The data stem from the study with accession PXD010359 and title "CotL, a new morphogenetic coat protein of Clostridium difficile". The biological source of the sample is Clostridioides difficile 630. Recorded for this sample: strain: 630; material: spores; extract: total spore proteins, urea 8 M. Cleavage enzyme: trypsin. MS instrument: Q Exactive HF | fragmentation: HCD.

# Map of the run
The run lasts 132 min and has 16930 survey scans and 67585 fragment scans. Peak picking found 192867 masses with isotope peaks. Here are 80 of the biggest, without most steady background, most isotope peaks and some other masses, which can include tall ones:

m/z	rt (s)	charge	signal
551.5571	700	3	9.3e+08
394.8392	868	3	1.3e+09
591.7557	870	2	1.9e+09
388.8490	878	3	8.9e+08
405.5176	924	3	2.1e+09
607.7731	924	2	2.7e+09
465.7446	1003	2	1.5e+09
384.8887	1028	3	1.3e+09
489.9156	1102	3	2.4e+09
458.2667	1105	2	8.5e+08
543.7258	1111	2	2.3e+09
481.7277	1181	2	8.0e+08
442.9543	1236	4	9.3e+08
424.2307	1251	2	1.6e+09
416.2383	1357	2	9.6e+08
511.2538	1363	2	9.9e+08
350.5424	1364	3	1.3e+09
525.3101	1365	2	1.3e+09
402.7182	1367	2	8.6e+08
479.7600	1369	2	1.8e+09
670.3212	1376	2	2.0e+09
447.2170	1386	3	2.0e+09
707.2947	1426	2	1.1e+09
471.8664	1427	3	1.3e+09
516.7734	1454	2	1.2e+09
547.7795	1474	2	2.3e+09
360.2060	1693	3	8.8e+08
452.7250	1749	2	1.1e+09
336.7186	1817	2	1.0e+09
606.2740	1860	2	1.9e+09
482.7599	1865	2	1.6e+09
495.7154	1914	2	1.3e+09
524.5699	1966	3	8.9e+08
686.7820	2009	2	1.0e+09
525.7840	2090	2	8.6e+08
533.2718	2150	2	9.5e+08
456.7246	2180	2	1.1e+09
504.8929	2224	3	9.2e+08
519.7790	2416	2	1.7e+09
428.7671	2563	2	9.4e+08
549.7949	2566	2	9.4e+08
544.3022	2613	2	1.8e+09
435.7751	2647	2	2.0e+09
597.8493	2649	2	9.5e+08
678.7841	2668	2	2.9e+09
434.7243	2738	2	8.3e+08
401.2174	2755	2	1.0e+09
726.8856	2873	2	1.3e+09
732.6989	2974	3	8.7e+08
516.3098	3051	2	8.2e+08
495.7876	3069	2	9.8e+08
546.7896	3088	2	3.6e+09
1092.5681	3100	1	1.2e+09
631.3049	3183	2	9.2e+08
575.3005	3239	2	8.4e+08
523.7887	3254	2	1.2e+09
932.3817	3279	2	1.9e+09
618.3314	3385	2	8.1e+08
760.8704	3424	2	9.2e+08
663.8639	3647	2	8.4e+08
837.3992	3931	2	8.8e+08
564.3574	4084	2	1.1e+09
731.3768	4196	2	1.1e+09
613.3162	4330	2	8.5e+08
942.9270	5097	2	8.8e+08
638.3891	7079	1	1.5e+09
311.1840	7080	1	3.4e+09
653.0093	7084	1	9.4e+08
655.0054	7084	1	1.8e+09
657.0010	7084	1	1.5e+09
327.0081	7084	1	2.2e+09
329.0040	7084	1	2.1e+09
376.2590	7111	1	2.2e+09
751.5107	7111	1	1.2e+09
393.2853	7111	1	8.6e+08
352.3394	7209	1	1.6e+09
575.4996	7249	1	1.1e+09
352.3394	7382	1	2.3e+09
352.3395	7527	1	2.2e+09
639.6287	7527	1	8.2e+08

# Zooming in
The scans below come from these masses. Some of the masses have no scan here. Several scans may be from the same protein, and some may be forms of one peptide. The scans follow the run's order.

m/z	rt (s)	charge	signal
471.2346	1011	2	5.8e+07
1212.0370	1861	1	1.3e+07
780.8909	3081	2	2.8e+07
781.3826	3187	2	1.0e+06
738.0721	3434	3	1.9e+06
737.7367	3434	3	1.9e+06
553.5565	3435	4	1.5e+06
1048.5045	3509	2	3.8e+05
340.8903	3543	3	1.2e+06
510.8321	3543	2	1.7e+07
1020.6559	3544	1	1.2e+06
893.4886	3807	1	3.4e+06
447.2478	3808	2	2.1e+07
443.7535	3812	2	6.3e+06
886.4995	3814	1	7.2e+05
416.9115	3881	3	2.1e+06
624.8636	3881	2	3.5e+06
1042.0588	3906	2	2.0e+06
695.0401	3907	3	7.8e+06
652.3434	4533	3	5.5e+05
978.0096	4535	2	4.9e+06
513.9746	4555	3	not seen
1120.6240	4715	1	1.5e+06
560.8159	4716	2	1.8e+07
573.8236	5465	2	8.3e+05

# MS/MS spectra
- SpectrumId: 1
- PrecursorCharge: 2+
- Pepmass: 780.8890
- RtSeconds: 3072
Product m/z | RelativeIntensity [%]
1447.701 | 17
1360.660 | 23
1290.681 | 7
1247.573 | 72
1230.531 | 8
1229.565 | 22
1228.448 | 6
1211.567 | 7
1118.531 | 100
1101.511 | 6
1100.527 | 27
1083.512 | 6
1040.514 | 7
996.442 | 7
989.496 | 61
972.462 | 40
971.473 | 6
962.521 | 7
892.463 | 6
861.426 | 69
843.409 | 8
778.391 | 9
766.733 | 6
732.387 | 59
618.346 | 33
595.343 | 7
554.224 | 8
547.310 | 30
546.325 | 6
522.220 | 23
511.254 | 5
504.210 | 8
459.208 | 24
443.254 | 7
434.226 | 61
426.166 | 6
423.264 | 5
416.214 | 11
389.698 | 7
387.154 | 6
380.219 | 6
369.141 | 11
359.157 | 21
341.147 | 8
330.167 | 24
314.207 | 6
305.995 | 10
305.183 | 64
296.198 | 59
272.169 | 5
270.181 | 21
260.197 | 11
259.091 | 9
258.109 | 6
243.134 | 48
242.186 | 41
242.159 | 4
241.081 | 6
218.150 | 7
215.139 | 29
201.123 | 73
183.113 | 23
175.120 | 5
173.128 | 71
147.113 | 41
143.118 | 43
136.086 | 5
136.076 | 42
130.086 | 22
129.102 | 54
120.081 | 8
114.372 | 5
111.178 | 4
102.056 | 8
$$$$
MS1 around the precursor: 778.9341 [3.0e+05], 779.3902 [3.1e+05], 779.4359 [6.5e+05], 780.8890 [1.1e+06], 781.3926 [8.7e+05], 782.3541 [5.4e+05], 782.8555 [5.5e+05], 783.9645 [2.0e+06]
Sequence: ISLEEQENAIESAK (99%)
Explained peaks: [(1118.531, "y10"), (201.123, "b2"), (1247.573, "y11"), (173.128, "a2"), (861.426, "y8"), (305.183, "y3"), (434.226, "y4"), (989.496, "y9"), (732.387, "y7"), (296.198, "b3-H2O"), (129.102, "y1-H2O"), (243.134, "internal LE"), (147.113, "y1"), (972.462, "y9-NH3"), (618.346, "y6"), (547.310, "y5"), (215.139, "internal LE-CO"), (1100.527, "y10-H2O"), (330.167, "internal SLE"), (459.208, "internal SLEE"), (1360.660, "y12"), (183.113, "b2-H2O"), (130.086, "y1-NH3"), (1229.565, "y11-H2O"), (1447.701, "y13"), (416.214, "y4-H2O"), (369.141, "internal EEQ-H2O"), (259.091, "internal EE"), (102.056, "E immonium"), (443.254, "b4"), (218.150, "y2"), (258.109, "internal EQ"), (241.081, "internal EE-H2O"), (387.154, "internal EEQ"), (1101.511, "y10-NH3"), (314.207, "b3"), (971.473, "y9-H2O")]

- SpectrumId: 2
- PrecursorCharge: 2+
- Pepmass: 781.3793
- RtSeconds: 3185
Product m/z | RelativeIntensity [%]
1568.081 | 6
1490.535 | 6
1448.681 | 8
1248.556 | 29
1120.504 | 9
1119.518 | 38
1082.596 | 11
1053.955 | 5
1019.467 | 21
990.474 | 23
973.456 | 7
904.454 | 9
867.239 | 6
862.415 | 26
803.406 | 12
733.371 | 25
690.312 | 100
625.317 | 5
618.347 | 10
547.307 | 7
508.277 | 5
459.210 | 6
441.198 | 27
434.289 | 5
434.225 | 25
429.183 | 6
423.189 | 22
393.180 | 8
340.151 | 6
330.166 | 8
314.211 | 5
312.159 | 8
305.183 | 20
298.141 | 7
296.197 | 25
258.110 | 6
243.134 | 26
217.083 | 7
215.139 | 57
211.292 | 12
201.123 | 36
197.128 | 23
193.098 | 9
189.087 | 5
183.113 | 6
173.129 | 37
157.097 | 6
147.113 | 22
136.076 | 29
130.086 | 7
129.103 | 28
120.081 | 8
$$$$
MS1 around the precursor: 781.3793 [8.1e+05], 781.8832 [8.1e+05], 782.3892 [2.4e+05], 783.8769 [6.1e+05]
Relative to scan 1, the neutral mass is about 0.98 Da heavier. Recurring here: that scan's b2, b3, y1, y3, y4, y5 and y6. Moved by the same mass: that scan's y7 to 733.371, y8 to 862.415, y9 to 990.474, y10 to 1119.518, y11 to 1248.556.
Sequence: ISLEEQEN(deam)AIESAK (99%)
Explained peaks: [(215.139, "internal LE-CO"), (1119.518, "y10"), (173.129, "a2"), (201.123, "b2"), (1248.556, "y11"), (129.103, "y1-H2O"), (862.415, "y8"), (243.134, "internal LE"), (434.225, "y4"), (733.371, "y7"), (296.197, "b3-H2O"), (990.474, "y9"), (147.113, "y1"), (305.183, "y3"), (618.347, "y6"), (1448.681, "y13"), (330.166, "internal SLE"), (547.307, "y5"), (217.083, "internal ES"), (973.456, "y9-NH3"), (130.086, "y1-NH3"), (183.113, "b2-H2O"), (258.110, "internal EQ"), (459.210, "internal SLEE"), (314.211, "b3"), (189.087, "internal ES-CO")]

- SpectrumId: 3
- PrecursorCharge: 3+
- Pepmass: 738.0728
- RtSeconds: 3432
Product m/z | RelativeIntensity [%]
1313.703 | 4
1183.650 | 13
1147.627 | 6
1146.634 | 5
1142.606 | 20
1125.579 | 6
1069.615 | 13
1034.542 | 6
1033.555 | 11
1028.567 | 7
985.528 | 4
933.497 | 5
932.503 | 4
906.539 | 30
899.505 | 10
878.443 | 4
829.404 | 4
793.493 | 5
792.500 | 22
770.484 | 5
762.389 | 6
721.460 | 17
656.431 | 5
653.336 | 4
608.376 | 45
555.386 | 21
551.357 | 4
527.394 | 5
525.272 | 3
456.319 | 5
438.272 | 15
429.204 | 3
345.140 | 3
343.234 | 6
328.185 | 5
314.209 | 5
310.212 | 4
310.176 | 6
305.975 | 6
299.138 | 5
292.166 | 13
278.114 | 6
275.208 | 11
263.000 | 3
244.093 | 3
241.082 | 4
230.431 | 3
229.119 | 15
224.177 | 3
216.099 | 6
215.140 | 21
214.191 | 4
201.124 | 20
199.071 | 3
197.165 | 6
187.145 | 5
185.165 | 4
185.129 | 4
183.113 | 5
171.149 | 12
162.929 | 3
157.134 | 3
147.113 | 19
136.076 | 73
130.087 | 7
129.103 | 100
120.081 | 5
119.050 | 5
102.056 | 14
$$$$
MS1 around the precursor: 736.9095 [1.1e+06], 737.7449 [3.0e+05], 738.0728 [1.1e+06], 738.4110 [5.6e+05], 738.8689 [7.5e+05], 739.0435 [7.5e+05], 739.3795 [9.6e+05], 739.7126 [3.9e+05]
Sequence: KITLVTNEENYNAIGLYKK selected as M+1 (99%)
Explained peaks: [(129.103, "y1-H2O"), (136.076, "Y immonium"), (608.376, "y5"), (906.539, "y8"), (792.500, "y7"), (215.140, "internal IT"), (555.386, "b5"), (201.124, "internal VT"), (1142.606, "b10"), (147.113, "y1"), (721.460, "y6"), (438.272, "y3"), (102.056, "E immonium"), (292.166, "internal YK"), (1069.615, "y9"), (1183.650, "y10"), (275.208, "y2"), (1033.555, "y18-NH3++"), (130.087, "y1-NH3"), (1028.567, "b9"), (278.114, "internal NY"), (216.099, "internal TN"), (343.234, "b3"), (1125.579, "b10-NH3"), (656.431, "b6"), (770.484, "b7"), (183.113, "internal VT-H2O"), (187.145, "internal IT-CO"), (456.319, "b4"), (314.209, "internal TLV"), (527.394, "a5"), (214.191, "a2"), (185.129, "internal AI"), (551.357, "y4"), (653.336, "b11++"), (985.528, "y17++"), (878.443, "y15++"), (345.140, "internal TNE"), (244.093, "internal NE"), (224.177, "b2-H2O"), (157.134, "internal AI-CO")]

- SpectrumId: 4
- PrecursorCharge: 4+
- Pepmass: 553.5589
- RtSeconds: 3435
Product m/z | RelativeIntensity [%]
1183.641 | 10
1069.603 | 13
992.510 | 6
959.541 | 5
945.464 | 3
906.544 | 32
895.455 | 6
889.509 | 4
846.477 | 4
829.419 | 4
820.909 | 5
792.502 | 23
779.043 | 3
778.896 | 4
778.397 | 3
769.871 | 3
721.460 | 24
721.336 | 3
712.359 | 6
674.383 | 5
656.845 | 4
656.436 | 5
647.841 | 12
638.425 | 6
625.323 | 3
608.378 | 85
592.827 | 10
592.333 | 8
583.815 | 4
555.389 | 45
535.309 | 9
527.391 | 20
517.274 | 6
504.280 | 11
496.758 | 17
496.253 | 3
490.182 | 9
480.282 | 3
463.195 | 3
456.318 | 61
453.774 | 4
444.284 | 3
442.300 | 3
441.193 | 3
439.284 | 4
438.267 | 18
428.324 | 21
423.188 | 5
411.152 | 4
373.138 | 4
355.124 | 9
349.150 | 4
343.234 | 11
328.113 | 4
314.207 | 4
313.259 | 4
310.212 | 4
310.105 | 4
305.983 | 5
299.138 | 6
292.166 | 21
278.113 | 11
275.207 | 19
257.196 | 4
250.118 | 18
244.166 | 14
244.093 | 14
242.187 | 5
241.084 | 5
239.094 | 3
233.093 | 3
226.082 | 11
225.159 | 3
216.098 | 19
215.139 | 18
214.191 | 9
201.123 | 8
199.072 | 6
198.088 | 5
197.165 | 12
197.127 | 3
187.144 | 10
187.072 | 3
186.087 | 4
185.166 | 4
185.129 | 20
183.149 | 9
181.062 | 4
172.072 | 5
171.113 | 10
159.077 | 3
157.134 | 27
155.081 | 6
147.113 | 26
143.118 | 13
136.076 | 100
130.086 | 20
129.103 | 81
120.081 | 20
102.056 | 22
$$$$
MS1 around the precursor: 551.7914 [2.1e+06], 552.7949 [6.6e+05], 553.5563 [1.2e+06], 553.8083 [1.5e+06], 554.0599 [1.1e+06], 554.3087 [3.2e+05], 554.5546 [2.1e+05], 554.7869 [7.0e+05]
Sequence: KITLVTNEENYNAIGLYKK (90%)
Explained peaks: [(136.076, "Y immonium"), (608.378, "y5"), (129.103, "y1-H2O"), (456.318, "b4"), (555.389, "b5"), (906.544, "y8"), (157.134, "internal AI-CO"), (147.113, "y1"), (721.460, "y6"), (792.502, "y7"), (102.056, "E immonium"), (428.324, "a4"), (292.166, "internal YK"), (527.391, "a5"), (185.129, "internal AI"), (130.086, "y1-NH3"), (275.207, "y2"), (216.098, "internal TN"), (438.267, "y3"), (215.139, "internal IT"), (250.118, "internal NY-CO"), (244.093, "internal NE"), (1069.603, "y9"), (143.118, "internal IG-CO"), (647.841, "y11-H2O++"), (278.113, "internal NY"), (226.082, "internal NE-H2O"), (343.234, "b3"), (187.144, "internal IT-CO"), (171.113, "internal IG"), (1183.641, "y10"), (535.309, "y9++"), (355.124, "internal NEE-H2O"), (214.191, "a2"), (201.123, "internal VT"), (592.333, "y10++"), (712.359, "y12-H2O++"), (638.425, "b6-H2O"), (198.088, "internal TN-H2O"), (656.436, "b6"), (242.187, "b2"), (349.150, "internal YNA"), (656.845, "y11++"), (778.896, "y13++ isotope"), (889.509, "y8-NH3"), (373.138, "internal NEE"), (314.207, "internal TLV"), (453.774, "y8++"), (583.815, "y10-NH3++"), (257.196, "y2-H2O"), (186.087, "internal NA"), (769.871, "y13-NH3++"), (225.159, "b2-NH3"), (778.397, "y13++"), (197.127, "internal IT-H2O"), (463.195, "internal NYNA")]

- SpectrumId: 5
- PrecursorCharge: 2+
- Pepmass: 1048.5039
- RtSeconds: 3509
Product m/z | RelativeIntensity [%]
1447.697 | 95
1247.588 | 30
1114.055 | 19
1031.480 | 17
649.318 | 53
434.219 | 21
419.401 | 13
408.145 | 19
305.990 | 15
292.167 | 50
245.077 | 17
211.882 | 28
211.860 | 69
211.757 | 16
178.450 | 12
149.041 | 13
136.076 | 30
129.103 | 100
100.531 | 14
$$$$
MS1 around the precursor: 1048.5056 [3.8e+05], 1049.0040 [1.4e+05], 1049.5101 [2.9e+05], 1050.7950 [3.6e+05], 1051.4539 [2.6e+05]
Against scan 1, this peptide measures about 535.23 Da heavier. Recurring here: that scan's y4, y11 and y13.
Sequence: DEYKISLEEQENAIESAK (90%)
Explained peaks: [(129.103, "y1-H2O"), (1447.697, "y13"), (649.318, "b5"), (292.167, "internal YK"), (136.076, "Y immonium"), (1247.588, "y11"), (434.219, "y4"), (408.145, "b3"), (245.077, "b2")]

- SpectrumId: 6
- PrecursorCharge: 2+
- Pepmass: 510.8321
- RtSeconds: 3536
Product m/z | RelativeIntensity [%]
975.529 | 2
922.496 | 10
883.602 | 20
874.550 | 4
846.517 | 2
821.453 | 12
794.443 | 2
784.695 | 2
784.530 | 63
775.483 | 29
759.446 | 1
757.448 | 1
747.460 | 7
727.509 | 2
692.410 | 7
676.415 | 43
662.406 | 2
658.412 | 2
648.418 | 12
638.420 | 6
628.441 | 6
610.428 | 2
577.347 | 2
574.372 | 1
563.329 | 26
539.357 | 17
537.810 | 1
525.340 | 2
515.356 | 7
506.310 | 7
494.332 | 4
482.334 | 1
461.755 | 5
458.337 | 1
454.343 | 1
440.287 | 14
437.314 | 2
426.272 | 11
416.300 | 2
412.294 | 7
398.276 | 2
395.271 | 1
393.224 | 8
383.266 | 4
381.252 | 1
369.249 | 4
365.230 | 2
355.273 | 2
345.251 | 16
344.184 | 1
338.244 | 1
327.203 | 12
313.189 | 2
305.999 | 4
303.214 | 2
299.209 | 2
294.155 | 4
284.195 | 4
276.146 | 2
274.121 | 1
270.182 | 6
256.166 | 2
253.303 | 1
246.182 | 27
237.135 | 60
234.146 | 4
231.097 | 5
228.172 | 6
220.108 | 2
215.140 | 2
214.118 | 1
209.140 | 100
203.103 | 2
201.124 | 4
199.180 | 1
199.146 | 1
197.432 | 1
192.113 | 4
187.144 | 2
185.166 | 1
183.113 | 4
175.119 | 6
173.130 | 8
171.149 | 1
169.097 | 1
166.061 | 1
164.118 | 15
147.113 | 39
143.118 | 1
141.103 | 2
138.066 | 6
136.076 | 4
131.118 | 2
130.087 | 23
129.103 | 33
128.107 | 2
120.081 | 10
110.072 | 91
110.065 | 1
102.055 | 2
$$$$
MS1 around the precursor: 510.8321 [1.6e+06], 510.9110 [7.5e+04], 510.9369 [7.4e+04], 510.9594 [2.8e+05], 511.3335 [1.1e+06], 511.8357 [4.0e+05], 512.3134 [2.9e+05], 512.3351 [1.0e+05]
Sequence: HVGVLGIVVK (99%)
Explained peaks: [(209.140, "a2"), (110.072, "H immonium"), (784.530, "y8"), (237.135, "b2"), (676.415, "b7"), (147.113, "y1"), (129.103, "y1-H2O"), (775.483, "b8"), (246.182, "y2"), (563.329, "b6"), (130.087, "y1-NH3"), (883.602, "y9"), (345.251, "y3"), (327.203, "internal GVLG"), (648.418, "a7"), (393.224, "b4"), (515.356, "y5"), (506.310, "b5"), (628.441, "y6"), (270.182, "internal GVL"), (228.172, "y2-H2O"), (383.266, "internal VLGI"), (294.155, "b3"), (874.550, "b9"), (369.249, "internal VGVL"), (284.195, "internal LGI"), (365.230, "a4"), (727.509, "y7"), (256.166, "internal VGV"), (276.146, "b3-H2O"), (199.146, "internal VV"), (458.337, "y4"), (171.149, "internal VV-CO")]

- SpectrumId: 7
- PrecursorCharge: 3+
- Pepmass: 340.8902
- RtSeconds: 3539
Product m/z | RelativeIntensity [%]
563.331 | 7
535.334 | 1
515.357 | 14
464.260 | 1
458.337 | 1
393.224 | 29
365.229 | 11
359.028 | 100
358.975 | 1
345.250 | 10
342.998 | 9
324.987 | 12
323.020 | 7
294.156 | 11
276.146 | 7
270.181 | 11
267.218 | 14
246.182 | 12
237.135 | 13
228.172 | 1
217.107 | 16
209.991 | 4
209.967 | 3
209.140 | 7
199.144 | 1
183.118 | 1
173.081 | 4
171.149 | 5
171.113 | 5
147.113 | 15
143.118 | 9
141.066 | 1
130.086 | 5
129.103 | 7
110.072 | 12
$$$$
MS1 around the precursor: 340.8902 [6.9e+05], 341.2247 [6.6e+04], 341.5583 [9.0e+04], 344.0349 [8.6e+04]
The same neutral mass as scan 6, in a different charge state and at about the same time. The peaks in common include that scan's b3, b4, b6, y1, y2, y3, y4 and y5.
Sequence: HVGVLGIVVK (99%)
Explained peaks: [(393.224, "b4"), (147.113, "y1"), (515.357, "y5"), (237.135, "b2"), (110.072, "H immonium"), (246.182, "y2"), (294.156, "b3"), (270.181, "internal GVL"), (365.229, "a4"), (345.250, "y3"), (209.140, "a2"), (129.103, "y1-H2O"), (276.146, "b3-H2O"), (563.331, "b6"), (130.086, "y1-NH3"), (228.172, "y2-H2O"), (458.337, "y4"), (535.334, "a6")]

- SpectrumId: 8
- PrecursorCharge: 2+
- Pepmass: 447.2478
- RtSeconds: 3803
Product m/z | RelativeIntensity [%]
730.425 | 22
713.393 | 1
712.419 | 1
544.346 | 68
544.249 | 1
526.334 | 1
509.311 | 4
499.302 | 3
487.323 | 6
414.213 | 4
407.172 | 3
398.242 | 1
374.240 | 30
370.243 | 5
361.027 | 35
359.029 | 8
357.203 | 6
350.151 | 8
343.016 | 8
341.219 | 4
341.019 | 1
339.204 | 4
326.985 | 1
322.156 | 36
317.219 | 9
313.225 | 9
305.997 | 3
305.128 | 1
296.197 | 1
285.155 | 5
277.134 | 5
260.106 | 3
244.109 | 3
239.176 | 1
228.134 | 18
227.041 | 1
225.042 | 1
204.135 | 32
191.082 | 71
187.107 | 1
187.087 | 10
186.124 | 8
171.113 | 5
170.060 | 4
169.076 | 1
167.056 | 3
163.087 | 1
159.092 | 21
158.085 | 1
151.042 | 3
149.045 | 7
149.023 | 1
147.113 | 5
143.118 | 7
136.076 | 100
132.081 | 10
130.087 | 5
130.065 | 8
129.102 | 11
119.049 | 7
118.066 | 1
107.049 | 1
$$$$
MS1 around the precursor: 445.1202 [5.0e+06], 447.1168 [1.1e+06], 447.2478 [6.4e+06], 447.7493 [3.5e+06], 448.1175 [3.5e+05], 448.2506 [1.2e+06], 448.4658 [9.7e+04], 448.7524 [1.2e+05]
Sequence: YWGIGLGK (99%)
Explained peaks: [(136.076, "Y immonium"), (544.346, "y6"), (322.156, "a2"), (204.135, "y2"), (374.240, "y4"), (730.425, "y7"), (159.092, "W immonium"), (228.134, "internal GIG"), (129.102, "y1-H2O"), (317.219, "y3"), (350.151, "b2"), (186.124, "y2-H2O"), (143.118, "internal GI-CO"), (487.323, "y5"), (357.203, "y7-NH3++"), (171.113, "internal GI"), (130.087, "y1-NH3"), (147.113, "y1"), (341.219, "internal GIGL"), (414.213, "internal WGIG"), (407.172, "b3"), (244.109, "internal WG"), (187.107, "y2-NH3"), (713.393, "y7-NH3")]

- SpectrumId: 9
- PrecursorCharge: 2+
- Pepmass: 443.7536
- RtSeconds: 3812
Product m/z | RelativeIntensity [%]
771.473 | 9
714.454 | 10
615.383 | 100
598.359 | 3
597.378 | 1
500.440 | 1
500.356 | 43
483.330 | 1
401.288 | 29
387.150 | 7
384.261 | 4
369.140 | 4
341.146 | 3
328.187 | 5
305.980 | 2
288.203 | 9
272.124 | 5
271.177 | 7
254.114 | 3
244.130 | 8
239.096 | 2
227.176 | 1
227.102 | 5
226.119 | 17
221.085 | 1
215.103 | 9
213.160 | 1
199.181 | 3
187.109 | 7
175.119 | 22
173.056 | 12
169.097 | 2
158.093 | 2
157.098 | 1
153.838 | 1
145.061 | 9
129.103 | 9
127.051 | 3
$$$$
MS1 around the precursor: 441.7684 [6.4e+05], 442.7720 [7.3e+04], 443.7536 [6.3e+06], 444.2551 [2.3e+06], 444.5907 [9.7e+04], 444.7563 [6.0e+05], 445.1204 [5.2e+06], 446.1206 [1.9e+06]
Sequence: N(deam)GVDVLIR (99%)
Explained peaks: [(615.383, "y5"), (500.356, "y4"), (401.288, "y3"), (175.119, "y1"), (173.056, "b2"), (714.454, "y6"), (771.473, "y7"), (145.061, "a2"), (288.203, "y2"), (129.103, "internal GV-CO"), (215.103, "internal VD"), (244.130, "a3"), (271.177, "y2-NH3"), (387.150, "b4"), (187.109, "internal VD-CO"), (328.187, "internal DVL"), (272.124, "b3"), (369.140, "b4-H2O"), (384.261, "y3-NH3"), (254.114, "b3-H2O"), (598.359, "y5-NH3"), (199.181, "internal LI-CO"), (158.093, "y1-NH3"), (227.176, "internal LI"), (157.098, "internal GV"), (213.160, "internal VL"), (597.378, "y5-H2O"), (483.330, "y4-NH3")]

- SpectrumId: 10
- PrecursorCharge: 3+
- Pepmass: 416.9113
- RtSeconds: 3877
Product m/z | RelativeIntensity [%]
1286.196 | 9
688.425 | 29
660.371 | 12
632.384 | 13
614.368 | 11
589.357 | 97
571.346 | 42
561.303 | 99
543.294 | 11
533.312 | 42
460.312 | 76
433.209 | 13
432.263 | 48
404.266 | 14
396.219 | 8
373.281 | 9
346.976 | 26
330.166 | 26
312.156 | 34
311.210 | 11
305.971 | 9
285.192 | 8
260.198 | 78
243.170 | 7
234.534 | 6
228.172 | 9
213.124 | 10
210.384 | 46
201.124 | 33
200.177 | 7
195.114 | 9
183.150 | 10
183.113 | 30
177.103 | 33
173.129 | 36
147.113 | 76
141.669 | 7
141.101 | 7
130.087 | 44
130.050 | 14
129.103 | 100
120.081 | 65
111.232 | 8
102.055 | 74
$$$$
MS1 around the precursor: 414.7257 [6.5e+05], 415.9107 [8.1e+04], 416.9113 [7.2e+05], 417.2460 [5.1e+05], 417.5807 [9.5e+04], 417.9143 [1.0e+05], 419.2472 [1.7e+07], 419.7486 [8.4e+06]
Sequence: KVGFEVESILK (99%)
Explained peaks: [(129.103, "y1-H2O"), (561.303, "b5"), (589.357, "y5"), (260.198, "y2"), (147.113, "y1"), (460.312, "y4"), (102.055, "E immonium"), (120.081, "F immonium"), (432.263, "b4"), (130.087, "y1-NH3"), (571.346, "y5-H2O"), (533.312, "a5"), (173.129, "internal SI-CO"), (312.156, "internal ESI-H2O"), (201.124, "internal SI"), (183.113, "internal SI-H2O"), (688.425, "y6"), (330.166, "internal ESI"), (404.266, "a4"), (433.209, "internal VGFE"), (660.371, "b6"), (543.294, "b5-H2O"), (228.172, "b2"), (373.281, "y3"), (285.192, "b3"), (200.177, "a2"), (243.170, "y2-NH3")]

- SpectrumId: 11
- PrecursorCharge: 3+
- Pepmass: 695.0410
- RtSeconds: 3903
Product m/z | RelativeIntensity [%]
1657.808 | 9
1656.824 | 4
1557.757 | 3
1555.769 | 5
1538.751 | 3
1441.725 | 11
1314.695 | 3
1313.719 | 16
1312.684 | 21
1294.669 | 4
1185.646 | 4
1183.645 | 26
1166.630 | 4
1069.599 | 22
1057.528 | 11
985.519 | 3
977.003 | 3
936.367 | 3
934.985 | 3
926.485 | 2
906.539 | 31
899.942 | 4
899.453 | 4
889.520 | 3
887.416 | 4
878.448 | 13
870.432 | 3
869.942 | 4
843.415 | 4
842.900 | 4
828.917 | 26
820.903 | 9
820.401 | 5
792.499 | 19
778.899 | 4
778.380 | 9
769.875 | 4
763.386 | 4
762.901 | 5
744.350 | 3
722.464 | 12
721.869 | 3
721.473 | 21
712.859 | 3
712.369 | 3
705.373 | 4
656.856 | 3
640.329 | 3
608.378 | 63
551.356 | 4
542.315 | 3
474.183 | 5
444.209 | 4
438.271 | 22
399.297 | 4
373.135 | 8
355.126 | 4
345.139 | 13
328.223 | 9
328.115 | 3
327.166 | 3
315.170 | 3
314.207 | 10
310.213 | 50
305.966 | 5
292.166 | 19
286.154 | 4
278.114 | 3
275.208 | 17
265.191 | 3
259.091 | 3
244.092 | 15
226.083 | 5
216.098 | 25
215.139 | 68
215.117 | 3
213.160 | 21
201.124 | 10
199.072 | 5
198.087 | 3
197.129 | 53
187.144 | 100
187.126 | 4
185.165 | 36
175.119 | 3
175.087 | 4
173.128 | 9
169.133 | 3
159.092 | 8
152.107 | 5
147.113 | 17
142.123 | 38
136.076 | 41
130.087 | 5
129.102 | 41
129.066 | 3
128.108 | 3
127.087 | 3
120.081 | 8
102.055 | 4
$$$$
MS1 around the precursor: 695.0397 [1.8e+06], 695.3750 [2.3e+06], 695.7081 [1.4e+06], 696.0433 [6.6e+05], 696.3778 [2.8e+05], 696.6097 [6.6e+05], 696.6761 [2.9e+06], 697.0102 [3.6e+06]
Against scan 4, the neutral mass is about 128.11 Da lighter. Shared peaks include scan 4's y3, y5, y7, y8, y9, y10, y11++ and y13++.
Sequence: ITLVTNEENYNAIGLYKK (99%)
Explained peaks: [(187.144, "a2"), (215.139, "b2"), (608.378, "y5"), (197.129, "b2-H2O"), (310.213, "b3-H2O"), (129.102, "y1-H2O"), (136.076, "Y immonium"), (185.165, "internal LV-CO"), (906.539, "y8"), (828.917, "y14++"), (1183.645, "y10"), (216.098, "internal TN"), (438.271, "y3"), (1069.599, "y9"), (1312.684, "y11"), (213.160, "internal LV"), (292.166, "internal YK"), (792.499, "y7"), (147.113, "y1"), (275.208, "y2"), (244.092, "internal NE"), (345.139, "internal TNE"), (878.448, "y15++"), (1441.725, "y12"), (314.207, "internal TLV"), (201.124, "internal VT"), (778.380, "y13++"), (173.128, "internal VT-CO"), (328.223, "b3"), (373.135, "internal NEE"), (130.087, "y1-NH3"), (1555.769, "y13"), (474.183, "internal TNEE"), (226.083, "internal NE-H2O"), (820.401, "y14-NH3++"), (551.356, "y4"), (102.055, "E immonium"), (444.209, "internal VTNE"), (1166.630, "y10-NH3"), (869.942, "y15-NH3++"), (1656.824, "y14"), (1294.669, "y11-H2O"), (769.875, "y13-NH3++"), (355.126, "internal NEE-H2O"), (889.520, "y8-NH3"), (934.985, "y16++"), (278.114, "internal NY"), (1538.751, "y13-NH3"), (977.003, "y17-NH3++"), (712.859, "y12-NH3++"), (656.856, "y11++"), (712.369, "y12-H2O++"), (259.091, "internal EE"), (198.087, "internal TN-H2O"), (985.519, "y17++"), (926.485, "y16-NH3++")]

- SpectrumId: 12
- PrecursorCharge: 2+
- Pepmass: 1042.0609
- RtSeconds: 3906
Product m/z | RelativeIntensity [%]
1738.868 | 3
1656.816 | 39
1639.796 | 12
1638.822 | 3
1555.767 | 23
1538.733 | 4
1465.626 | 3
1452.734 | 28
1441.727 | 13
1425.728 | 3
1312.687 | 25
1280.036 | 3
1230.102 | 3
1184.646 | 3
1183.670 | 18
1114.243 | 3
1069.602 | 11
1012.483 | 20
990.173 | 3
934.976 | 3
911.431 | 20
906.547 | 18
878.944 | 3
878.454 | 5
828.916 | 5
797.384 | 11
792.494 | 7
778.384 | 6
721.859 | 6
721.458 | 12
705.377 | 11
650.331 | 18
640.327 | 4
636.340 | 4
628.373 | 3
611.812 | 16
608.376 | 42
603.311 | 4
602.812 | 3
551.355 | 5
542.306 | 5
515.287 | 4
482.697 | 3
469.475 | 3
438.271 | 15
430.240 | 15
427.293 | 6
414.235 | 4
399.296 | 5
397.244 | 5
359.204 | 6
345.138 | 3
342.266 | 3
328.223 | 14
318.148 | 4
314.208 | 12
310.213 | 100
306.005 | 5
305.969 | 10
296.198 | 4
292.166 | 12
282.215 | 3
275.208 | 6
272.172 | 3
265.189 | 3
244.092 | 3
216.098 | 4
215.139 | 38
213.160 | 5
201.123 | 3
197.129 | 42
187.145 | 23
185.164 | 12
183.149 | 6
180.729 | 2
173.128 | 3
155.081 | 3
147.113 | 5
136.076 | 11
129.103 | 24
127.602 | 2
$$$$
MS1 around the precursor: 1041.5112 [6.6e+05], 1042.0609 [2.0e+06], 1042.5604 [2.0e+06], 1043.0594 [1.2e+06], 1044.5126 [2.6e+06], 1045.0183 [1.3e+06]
The same neutral mass as scan 11, at another charge and at about the same time. The peaks in common include scan 11's y11, y12, y13, y13++, y14, y14++, y15++ and y16++.
Sequence: ITLVTNEENYNAIGLYKK (99%)
Explained peaks: [(310.213, "b3-H2O"), (608.376, "y5"), (197.129, "b2-H2O"), (1656.816, "y14"), (215.139, "b2"), (1312.687, "y11"), (129.103, "y1-H2O"), (187.145, "a2"), (1555.767, "y13"), (906.547, "y8"), (438.271, "y3"), (328.223, "b3"), (1441.727, "y12"), (292.166, "internal YK"), (1639.796, "y14-NH3"), (314.208, "internal TLV"), (185.164, "internal LV-CO"), (721.458, "y6"), (136.076, "Y immonium"), (1069.602, "y9"), (792.494, "y7"), (778.384, "y13++"), (427.293, "b4"), (275.208, "y2"), (878.454, "y15++"), (213.160, "internal LV"), (551.355, "y4"), (828.916, "y14++"), (399.296, "a4"), (147.113, "y1"), (296.198, "internal TLV-H2O"), (216.098, "internal TN"), (1538.733, "y13-NH3"), (244.092, "internal NE"), (1738.868, "y15-NH3"), (1638.822, "y14-H2O"), (934.976, "y16++"), (173.128, "internal VT-CO"), (201.123, "internal VT"), (345.138, "internal TNE")]

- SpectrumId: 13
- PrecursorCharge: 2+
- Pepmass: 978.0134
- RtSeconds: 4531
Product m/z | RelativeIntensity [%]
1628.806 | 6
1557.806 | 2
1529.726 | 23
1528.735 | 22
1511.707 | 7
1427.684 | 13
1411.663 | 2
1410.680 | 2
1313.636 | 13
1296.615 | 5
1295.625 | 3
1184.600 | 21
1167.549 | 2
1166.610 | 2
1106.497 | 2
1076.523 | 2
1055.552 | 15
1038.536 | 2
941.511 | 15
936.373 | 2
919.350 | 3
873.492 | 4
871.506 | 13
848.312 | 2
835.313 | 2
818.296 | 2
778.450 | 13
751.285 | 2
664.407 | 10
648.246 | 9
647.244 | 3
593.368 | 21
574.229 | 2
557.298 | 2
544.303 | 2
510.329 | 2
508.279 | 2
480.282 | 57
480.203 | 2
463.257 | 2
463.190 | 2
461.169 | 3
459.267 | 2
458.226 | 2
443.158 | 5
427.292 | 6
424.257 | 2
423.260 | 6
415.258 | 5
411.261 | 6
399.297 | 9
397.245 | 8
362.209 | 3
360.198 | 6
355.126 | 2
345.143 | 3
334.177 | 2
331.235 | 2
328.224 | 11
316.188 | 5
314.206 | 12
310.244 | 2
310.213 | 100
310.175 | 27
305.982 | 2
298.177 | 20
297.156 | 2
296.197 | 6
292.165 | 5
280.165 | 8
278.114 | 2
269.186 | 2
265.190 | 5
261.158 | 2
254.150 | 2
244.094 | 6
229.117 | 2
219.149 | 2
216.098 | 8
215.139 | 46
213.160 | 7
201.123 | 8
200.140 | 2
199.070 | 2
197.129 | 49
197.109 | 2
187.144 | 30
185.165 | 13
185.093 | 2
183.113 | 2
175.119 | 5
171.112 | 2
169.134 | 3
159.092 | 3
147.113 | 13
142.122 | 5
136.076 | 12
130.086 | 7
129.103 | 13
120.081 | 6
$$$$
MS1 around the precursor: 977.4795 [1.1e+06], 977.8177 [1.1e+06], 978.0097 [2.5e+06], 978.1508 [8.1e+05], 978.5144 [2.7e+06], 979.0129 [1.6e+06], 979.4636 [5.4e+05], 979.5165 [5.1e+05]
Against scan 11, this peptide measures about 128.09 Da lighter. The peaks in common include scan 11's b2, b3 and y1. Shifted by that mass: scan 11's y3 to 310.175 (y2 here), y4 to 423.260 (y3 here), y5 to 480.282 (y4 here), y7 to 664.407 (y6 here), y8 to 778.450 (y7 here).
Sequence: ITLVTNEENYNAIGLYK (99%)
Explained peaks: [(310.213, "b3-H2O"), (480.282, "y4"), (197.129, "b2-H2O"), (215.139, "b2"), (187.144, "a2"), (310.175, "y2"), (1529.726, "y13 isotope"), (1528.735, "y13"), (593.368, "y5"), (1184.600, "y10"), (1055.552, "y9"), (941.511, "y8"), (1427.684, "y12"), (147.113, "y1"), (778.450, "y7"), (129.103, "y1-H2O"), (185.165, "internal LV-CO"), (1313.636, "y11"), (136.076, "Y immonium"), (314.206, "internal TLV"), (328.224, "b3"), (664.407, "y6"), (399.297, "a4"), (216.098, "internal TN"), (201.123, "internal VT"), (213.160, "internal LV"), (130.086, "y1-NH3"), (1511.707, "y13-NH3"), (427.292, "b4"), (1628.806, "b15-NH3"), (423.260, "y3"), (296.197, "internal TLV-H2O"), (244.094, "internal NE"), (415.258, "internal TLVT"), (292.165, "y2-H2O"), (1296.615, "y11-NH3"), (345.143, "internal TNE"), (1295.625, "y11-H2O"), (278.114, "internal NY"), (510.329, "b5-H2O"), (463.257, "y4-NH3"), (334.177, "internal GLY"), (183.113, "internal VT-H2O"), (1038.536, "y9-NH3"), (171.112, "internal IG")]

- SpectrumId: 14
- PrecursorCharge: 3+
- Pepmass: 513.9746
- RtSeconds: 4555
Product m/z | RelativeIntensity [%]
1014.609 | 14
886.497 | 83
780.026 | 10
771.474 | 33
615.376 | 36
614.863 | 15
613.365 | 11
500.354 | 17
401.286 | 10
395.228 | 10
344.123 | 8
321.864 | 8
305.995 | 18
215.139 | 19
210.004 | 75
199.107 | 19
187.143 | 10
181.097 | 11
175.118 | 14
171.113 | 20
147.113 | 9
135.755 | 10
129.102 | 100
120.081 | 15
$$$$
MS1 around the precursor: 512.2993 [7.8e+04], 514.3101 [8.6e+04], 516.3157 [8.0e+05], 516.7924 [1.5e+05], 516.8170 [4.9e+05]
Against scan 9, this peptide measures about 653.41 Da heavier. Shared peaks include scan 9's y1, y3, y4, y5 and y7.
Sequence: PTITLKN(deam)GVDVLIR (99%)
Explained peaks: [(886.497, "y8"), (615.376, "y5"), (771.474, "y7"), (171.113, "a2"), (215.139, "internal TI"), (199.107, "b2"), (500.354, "y4"), (614.863, "y11++"), (175.118, "y1"), (181.097, "b2-H2O"), (395.228, "b4-H2O"), (187.143, "internal TI-CO"), (401.286, "y3")]

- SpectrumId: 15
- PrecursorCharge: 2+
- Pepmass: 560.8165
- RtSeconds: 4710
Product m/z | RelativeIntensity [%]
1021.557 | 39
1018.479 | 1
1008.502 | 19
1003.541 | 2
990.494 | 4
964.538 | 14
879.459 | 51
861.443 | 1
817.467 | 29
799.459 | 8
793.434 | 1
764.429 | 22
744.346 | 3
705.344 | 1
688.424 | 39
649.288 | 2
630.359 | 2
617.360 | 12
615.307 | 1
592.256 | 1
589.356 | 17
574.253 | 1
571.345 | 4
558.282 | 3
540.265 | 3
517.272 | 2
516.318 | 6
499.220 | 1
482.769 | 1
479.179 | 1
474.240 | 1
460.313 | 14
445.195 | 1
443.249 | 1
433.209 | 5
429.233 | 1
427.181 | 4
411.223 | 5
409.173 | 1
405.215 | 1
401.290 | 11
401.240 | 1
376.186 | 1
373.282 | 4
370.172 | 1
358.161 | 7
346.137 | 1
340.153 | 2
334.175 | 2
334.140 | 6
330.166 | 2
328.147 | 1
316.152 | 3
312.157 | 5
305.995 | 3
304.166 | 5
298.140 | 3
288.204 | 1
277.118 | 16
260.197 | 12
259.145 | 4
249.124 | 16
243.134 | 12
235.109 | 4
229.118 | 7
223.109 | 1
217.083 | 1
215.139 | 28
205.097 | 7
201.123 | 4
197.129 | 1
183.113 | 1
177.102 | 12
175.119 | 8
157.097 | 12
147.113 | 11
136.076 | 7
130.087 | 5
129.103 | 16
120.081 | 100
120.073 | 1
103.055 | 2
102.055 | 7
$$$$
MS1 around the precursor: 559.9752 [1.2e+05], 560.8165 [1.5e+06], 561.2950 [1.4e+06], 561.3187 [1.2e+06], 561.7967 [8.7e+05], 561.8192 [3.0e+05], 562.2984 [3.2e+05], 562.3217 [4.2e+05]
Compared with scan 10, the neutral mass is about 128.09 Da lighter. Shared peaks include scan 10's y1, y2, y3, y4, y5 and y6. Shifted by that mass: that scan's b3 to 157.097 (b2 here), b4 to 304.166 (b3 here), b5 to 433.209 (b4 here).
Sequence: VGFEVESILK (99%)
Explained peaks: [(120.081, "F immonium"), (688.424, "y6"), (1021.557, "y9"), (817.467, "y7"), (589.356, "y5"), (277.118, "internal FE"), (249.124, "internal FE-CO"), (129.103, "a2"), (460.313, "y4"), (964.538, "y8"), (260.197, "y2"), (177.102, "internal GF-CO"), (157.097, "b2"), (147.113, "y1"), (799.459, "y7-H2O"), (205.097, "internal GF"), (229.118, "internal EV"), (102.055, "E immonium"), (334.140, "internal GFE"), (304.166, "b3"), (130.087, "y1-NH3"), (433.209, "b4"), (312.157, "internal ESI-H2O"), (201.123, "internal SI"), (373.282, "y3"), (571.345, "y5-H2O"), (316.152, "internal VES"), (298.140, "internal VES-H2O"), (330.166, "internal ESI"), (1003.541, "y9-H2O"), (183.113, "internal SI-H2O"), (445.195, "internal EVES"), (429.233, "internal VESI"), (861.443, "b8"), (217.083, "internal ES"), (482.769, "y8++"), (405.215, "a4"), (376.186, "internal FEV"), (443.249, "internal ESIL")]
Probably mixed in: LEDFTDILR (2+, m/z 561.30): y1 175.119, b2 243.134, y2 288.204, b3 358.161, y3 401.290, y4 516.318, y5 617.360, y6 764.429, y7 879.459, y8 1008.502

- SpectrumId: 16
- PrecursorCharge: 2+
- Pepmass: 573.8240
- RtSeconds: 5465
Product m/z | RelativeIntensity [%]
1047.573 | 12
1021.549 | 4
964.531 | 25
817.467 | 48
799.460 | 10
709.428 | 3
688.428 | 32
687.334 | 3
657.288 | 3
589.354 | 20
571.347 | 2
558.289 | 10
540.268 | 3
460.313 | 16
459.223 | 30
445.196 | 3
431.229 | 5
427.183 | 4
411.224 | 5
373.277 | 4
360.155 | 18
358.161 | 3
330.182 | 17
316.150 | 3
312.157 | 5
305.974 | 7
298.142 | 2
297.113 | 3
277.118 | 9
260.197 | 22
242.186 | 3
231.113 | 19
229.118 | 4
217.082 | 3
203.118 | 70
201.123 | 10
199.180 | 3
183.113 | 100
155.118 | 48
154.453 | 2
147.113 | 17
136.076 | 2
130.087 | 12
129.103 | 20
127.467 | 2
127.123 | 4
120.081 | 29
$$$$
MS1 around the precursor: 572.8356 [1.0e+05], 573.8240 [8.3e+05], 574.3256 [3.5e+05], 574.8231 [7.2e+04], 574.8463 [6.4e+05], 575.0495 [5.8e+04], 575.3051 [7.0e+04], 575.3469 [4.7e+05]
Relative to scan 15, this peptide measures about 26.01 Da heavier. The peaks in common include that scan's y2, y3, y4, y5, y6, y7, y8 and y9. Shifted by that mass: that scan's b2 to 183.113, b3 to 330.182, b4 to 459.223.
Sequence: (+26)-VGFEVESILK (85%) or other (15%)
Explained peaks: [(183.113, "b2"), (817.467, "y7"), (155.118, "a2"), (688.428, "y6"), (459.223, "b4"), (120.081, "F immonium"), (964.531, "y8"), (260.197, "y2"), (589.354, "y5"), (129.103, "y1-H2O"), (147.113, "y1"), (330.182, "b3"), (460.313, "y4"), (130.087, "y1-NH3"), (201.123, "internal SI"), (799.460, "y7-H2O"), (558.289, "b5"), (277.118, "internal FE"), (431.229, "a4"), (229.118, "internal EV"), (1021.549, "y9"), (373.277, "y3"), (687.334, "b6"), (316.150, "internal VES"), (217.082, "internal ES"), (445.196, "internal EVES"), (242.186, "y2-H2O"), (358.161, "internal EVE"), (298.142, "internal VES-H2O"), (571.347, "y5-H2O")]

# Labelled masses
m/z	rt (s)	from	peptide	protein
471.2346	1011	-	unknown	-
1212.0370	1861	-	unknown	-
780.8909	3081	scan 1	ISLEEQENAIESAK	Acetyltransferase YhhY (A0A069ARX6)
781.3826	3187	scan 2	ISLEEQEN(deam)AIESAK	Acetyltransferase YhhY (A0A069ARX6)
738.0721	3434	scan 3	KITLVTNEENYNAIGLYKK selected as M+1	Acetyltransferase YhhY (A0A069ARX6)
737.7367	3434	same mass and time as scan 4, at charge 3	KITLVTNEENYNAIGLYKK	Acetyltransferase YhhY (A0A069ARX6)
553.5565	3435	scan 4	KITLVTNEENYNAIGLYKK	Acetyltransferase YhhY (A0A069ARX6)
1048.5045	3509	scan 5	DEYKISLEEQENAIESAK	Acetyltransferase YhhY (A0A069ARX6)
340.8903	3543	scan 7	HVGVLGIVVK	Acetyltransferase YhhY (A0A069ARX6)
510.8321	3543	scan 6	HVGVLGIVVK	Acetyltransferase YhhY (A0A069ARX6)
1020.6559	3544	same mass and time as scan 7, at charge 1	HVGVLGIVVK	Acetyltransferase YhhY (A0A069ARX6)
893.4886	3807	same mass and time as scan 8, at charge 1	YWGIGLGK	Acetyltransferase YhhY (A0A069ARX6)
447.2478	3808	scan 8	YWGIGLGK	Acetyltransferase YhhY (A0A069ARX6)
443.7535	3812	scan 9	N(deam)GVDVLIR	Acetyltransferase YhhY (A0A069ARX6)
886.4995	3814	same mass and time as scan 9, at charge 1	N(deam)GVDVLIR	Acetyltransferase YhhY (A0A069ARX6)
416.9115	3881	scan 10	KVGFEVESILK	Acetyltransferase YhhY (A0A069ARX6)
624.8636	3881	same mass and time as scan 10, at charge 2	KVGFEVESILK	Acetyltransferase YhhY (A0A069ARX6)
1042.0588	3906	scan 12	ITLVTNEENYNAIGLYKK	Acetyltransferase YhhY (A0A069ARX6)
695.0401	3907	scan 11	ITLVTNEENYNAIGLYKK	Acetyltransferase YhhY (A0A069ARX6)
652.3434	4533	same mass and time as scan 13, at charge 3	ITLVTNEENYNAIGLYK	Acetyltransferase YhhY (A0A069ARX6)
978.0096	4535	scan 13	ITLVTNEENYNAIGLYK	Acetyltransferase YhhY (A0A069ARX6)
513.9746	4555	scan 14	PTITLKN(deam)GVDVLIR	Acetyltransferase YhhY (A0A069ARX6)
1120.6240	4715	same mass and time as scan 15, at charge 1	VGFEVESILK	Acetyltransferase YhhY (A0A069ARX6)
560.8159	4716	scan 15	VGFEVESILK	Acetyltransferase YhhY (A0A069ARX6)
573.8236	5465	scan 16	(+26)-VGFEVESILK	Acetyltransferase YhhY (A0A069ARX6)

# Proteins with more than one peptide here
- Scans 1, 2, 3, 4, 5, 6, 7, 8, 9, 10, 11, 12, 13, 14, 15 and 16: 11 peptides of Acetyltransferase YhhY (BN1095_500048, A0A069ARX6). These scans cover residues 2-15, 44-61, 93-102, 105-112 and 130-158 of its 179 residues.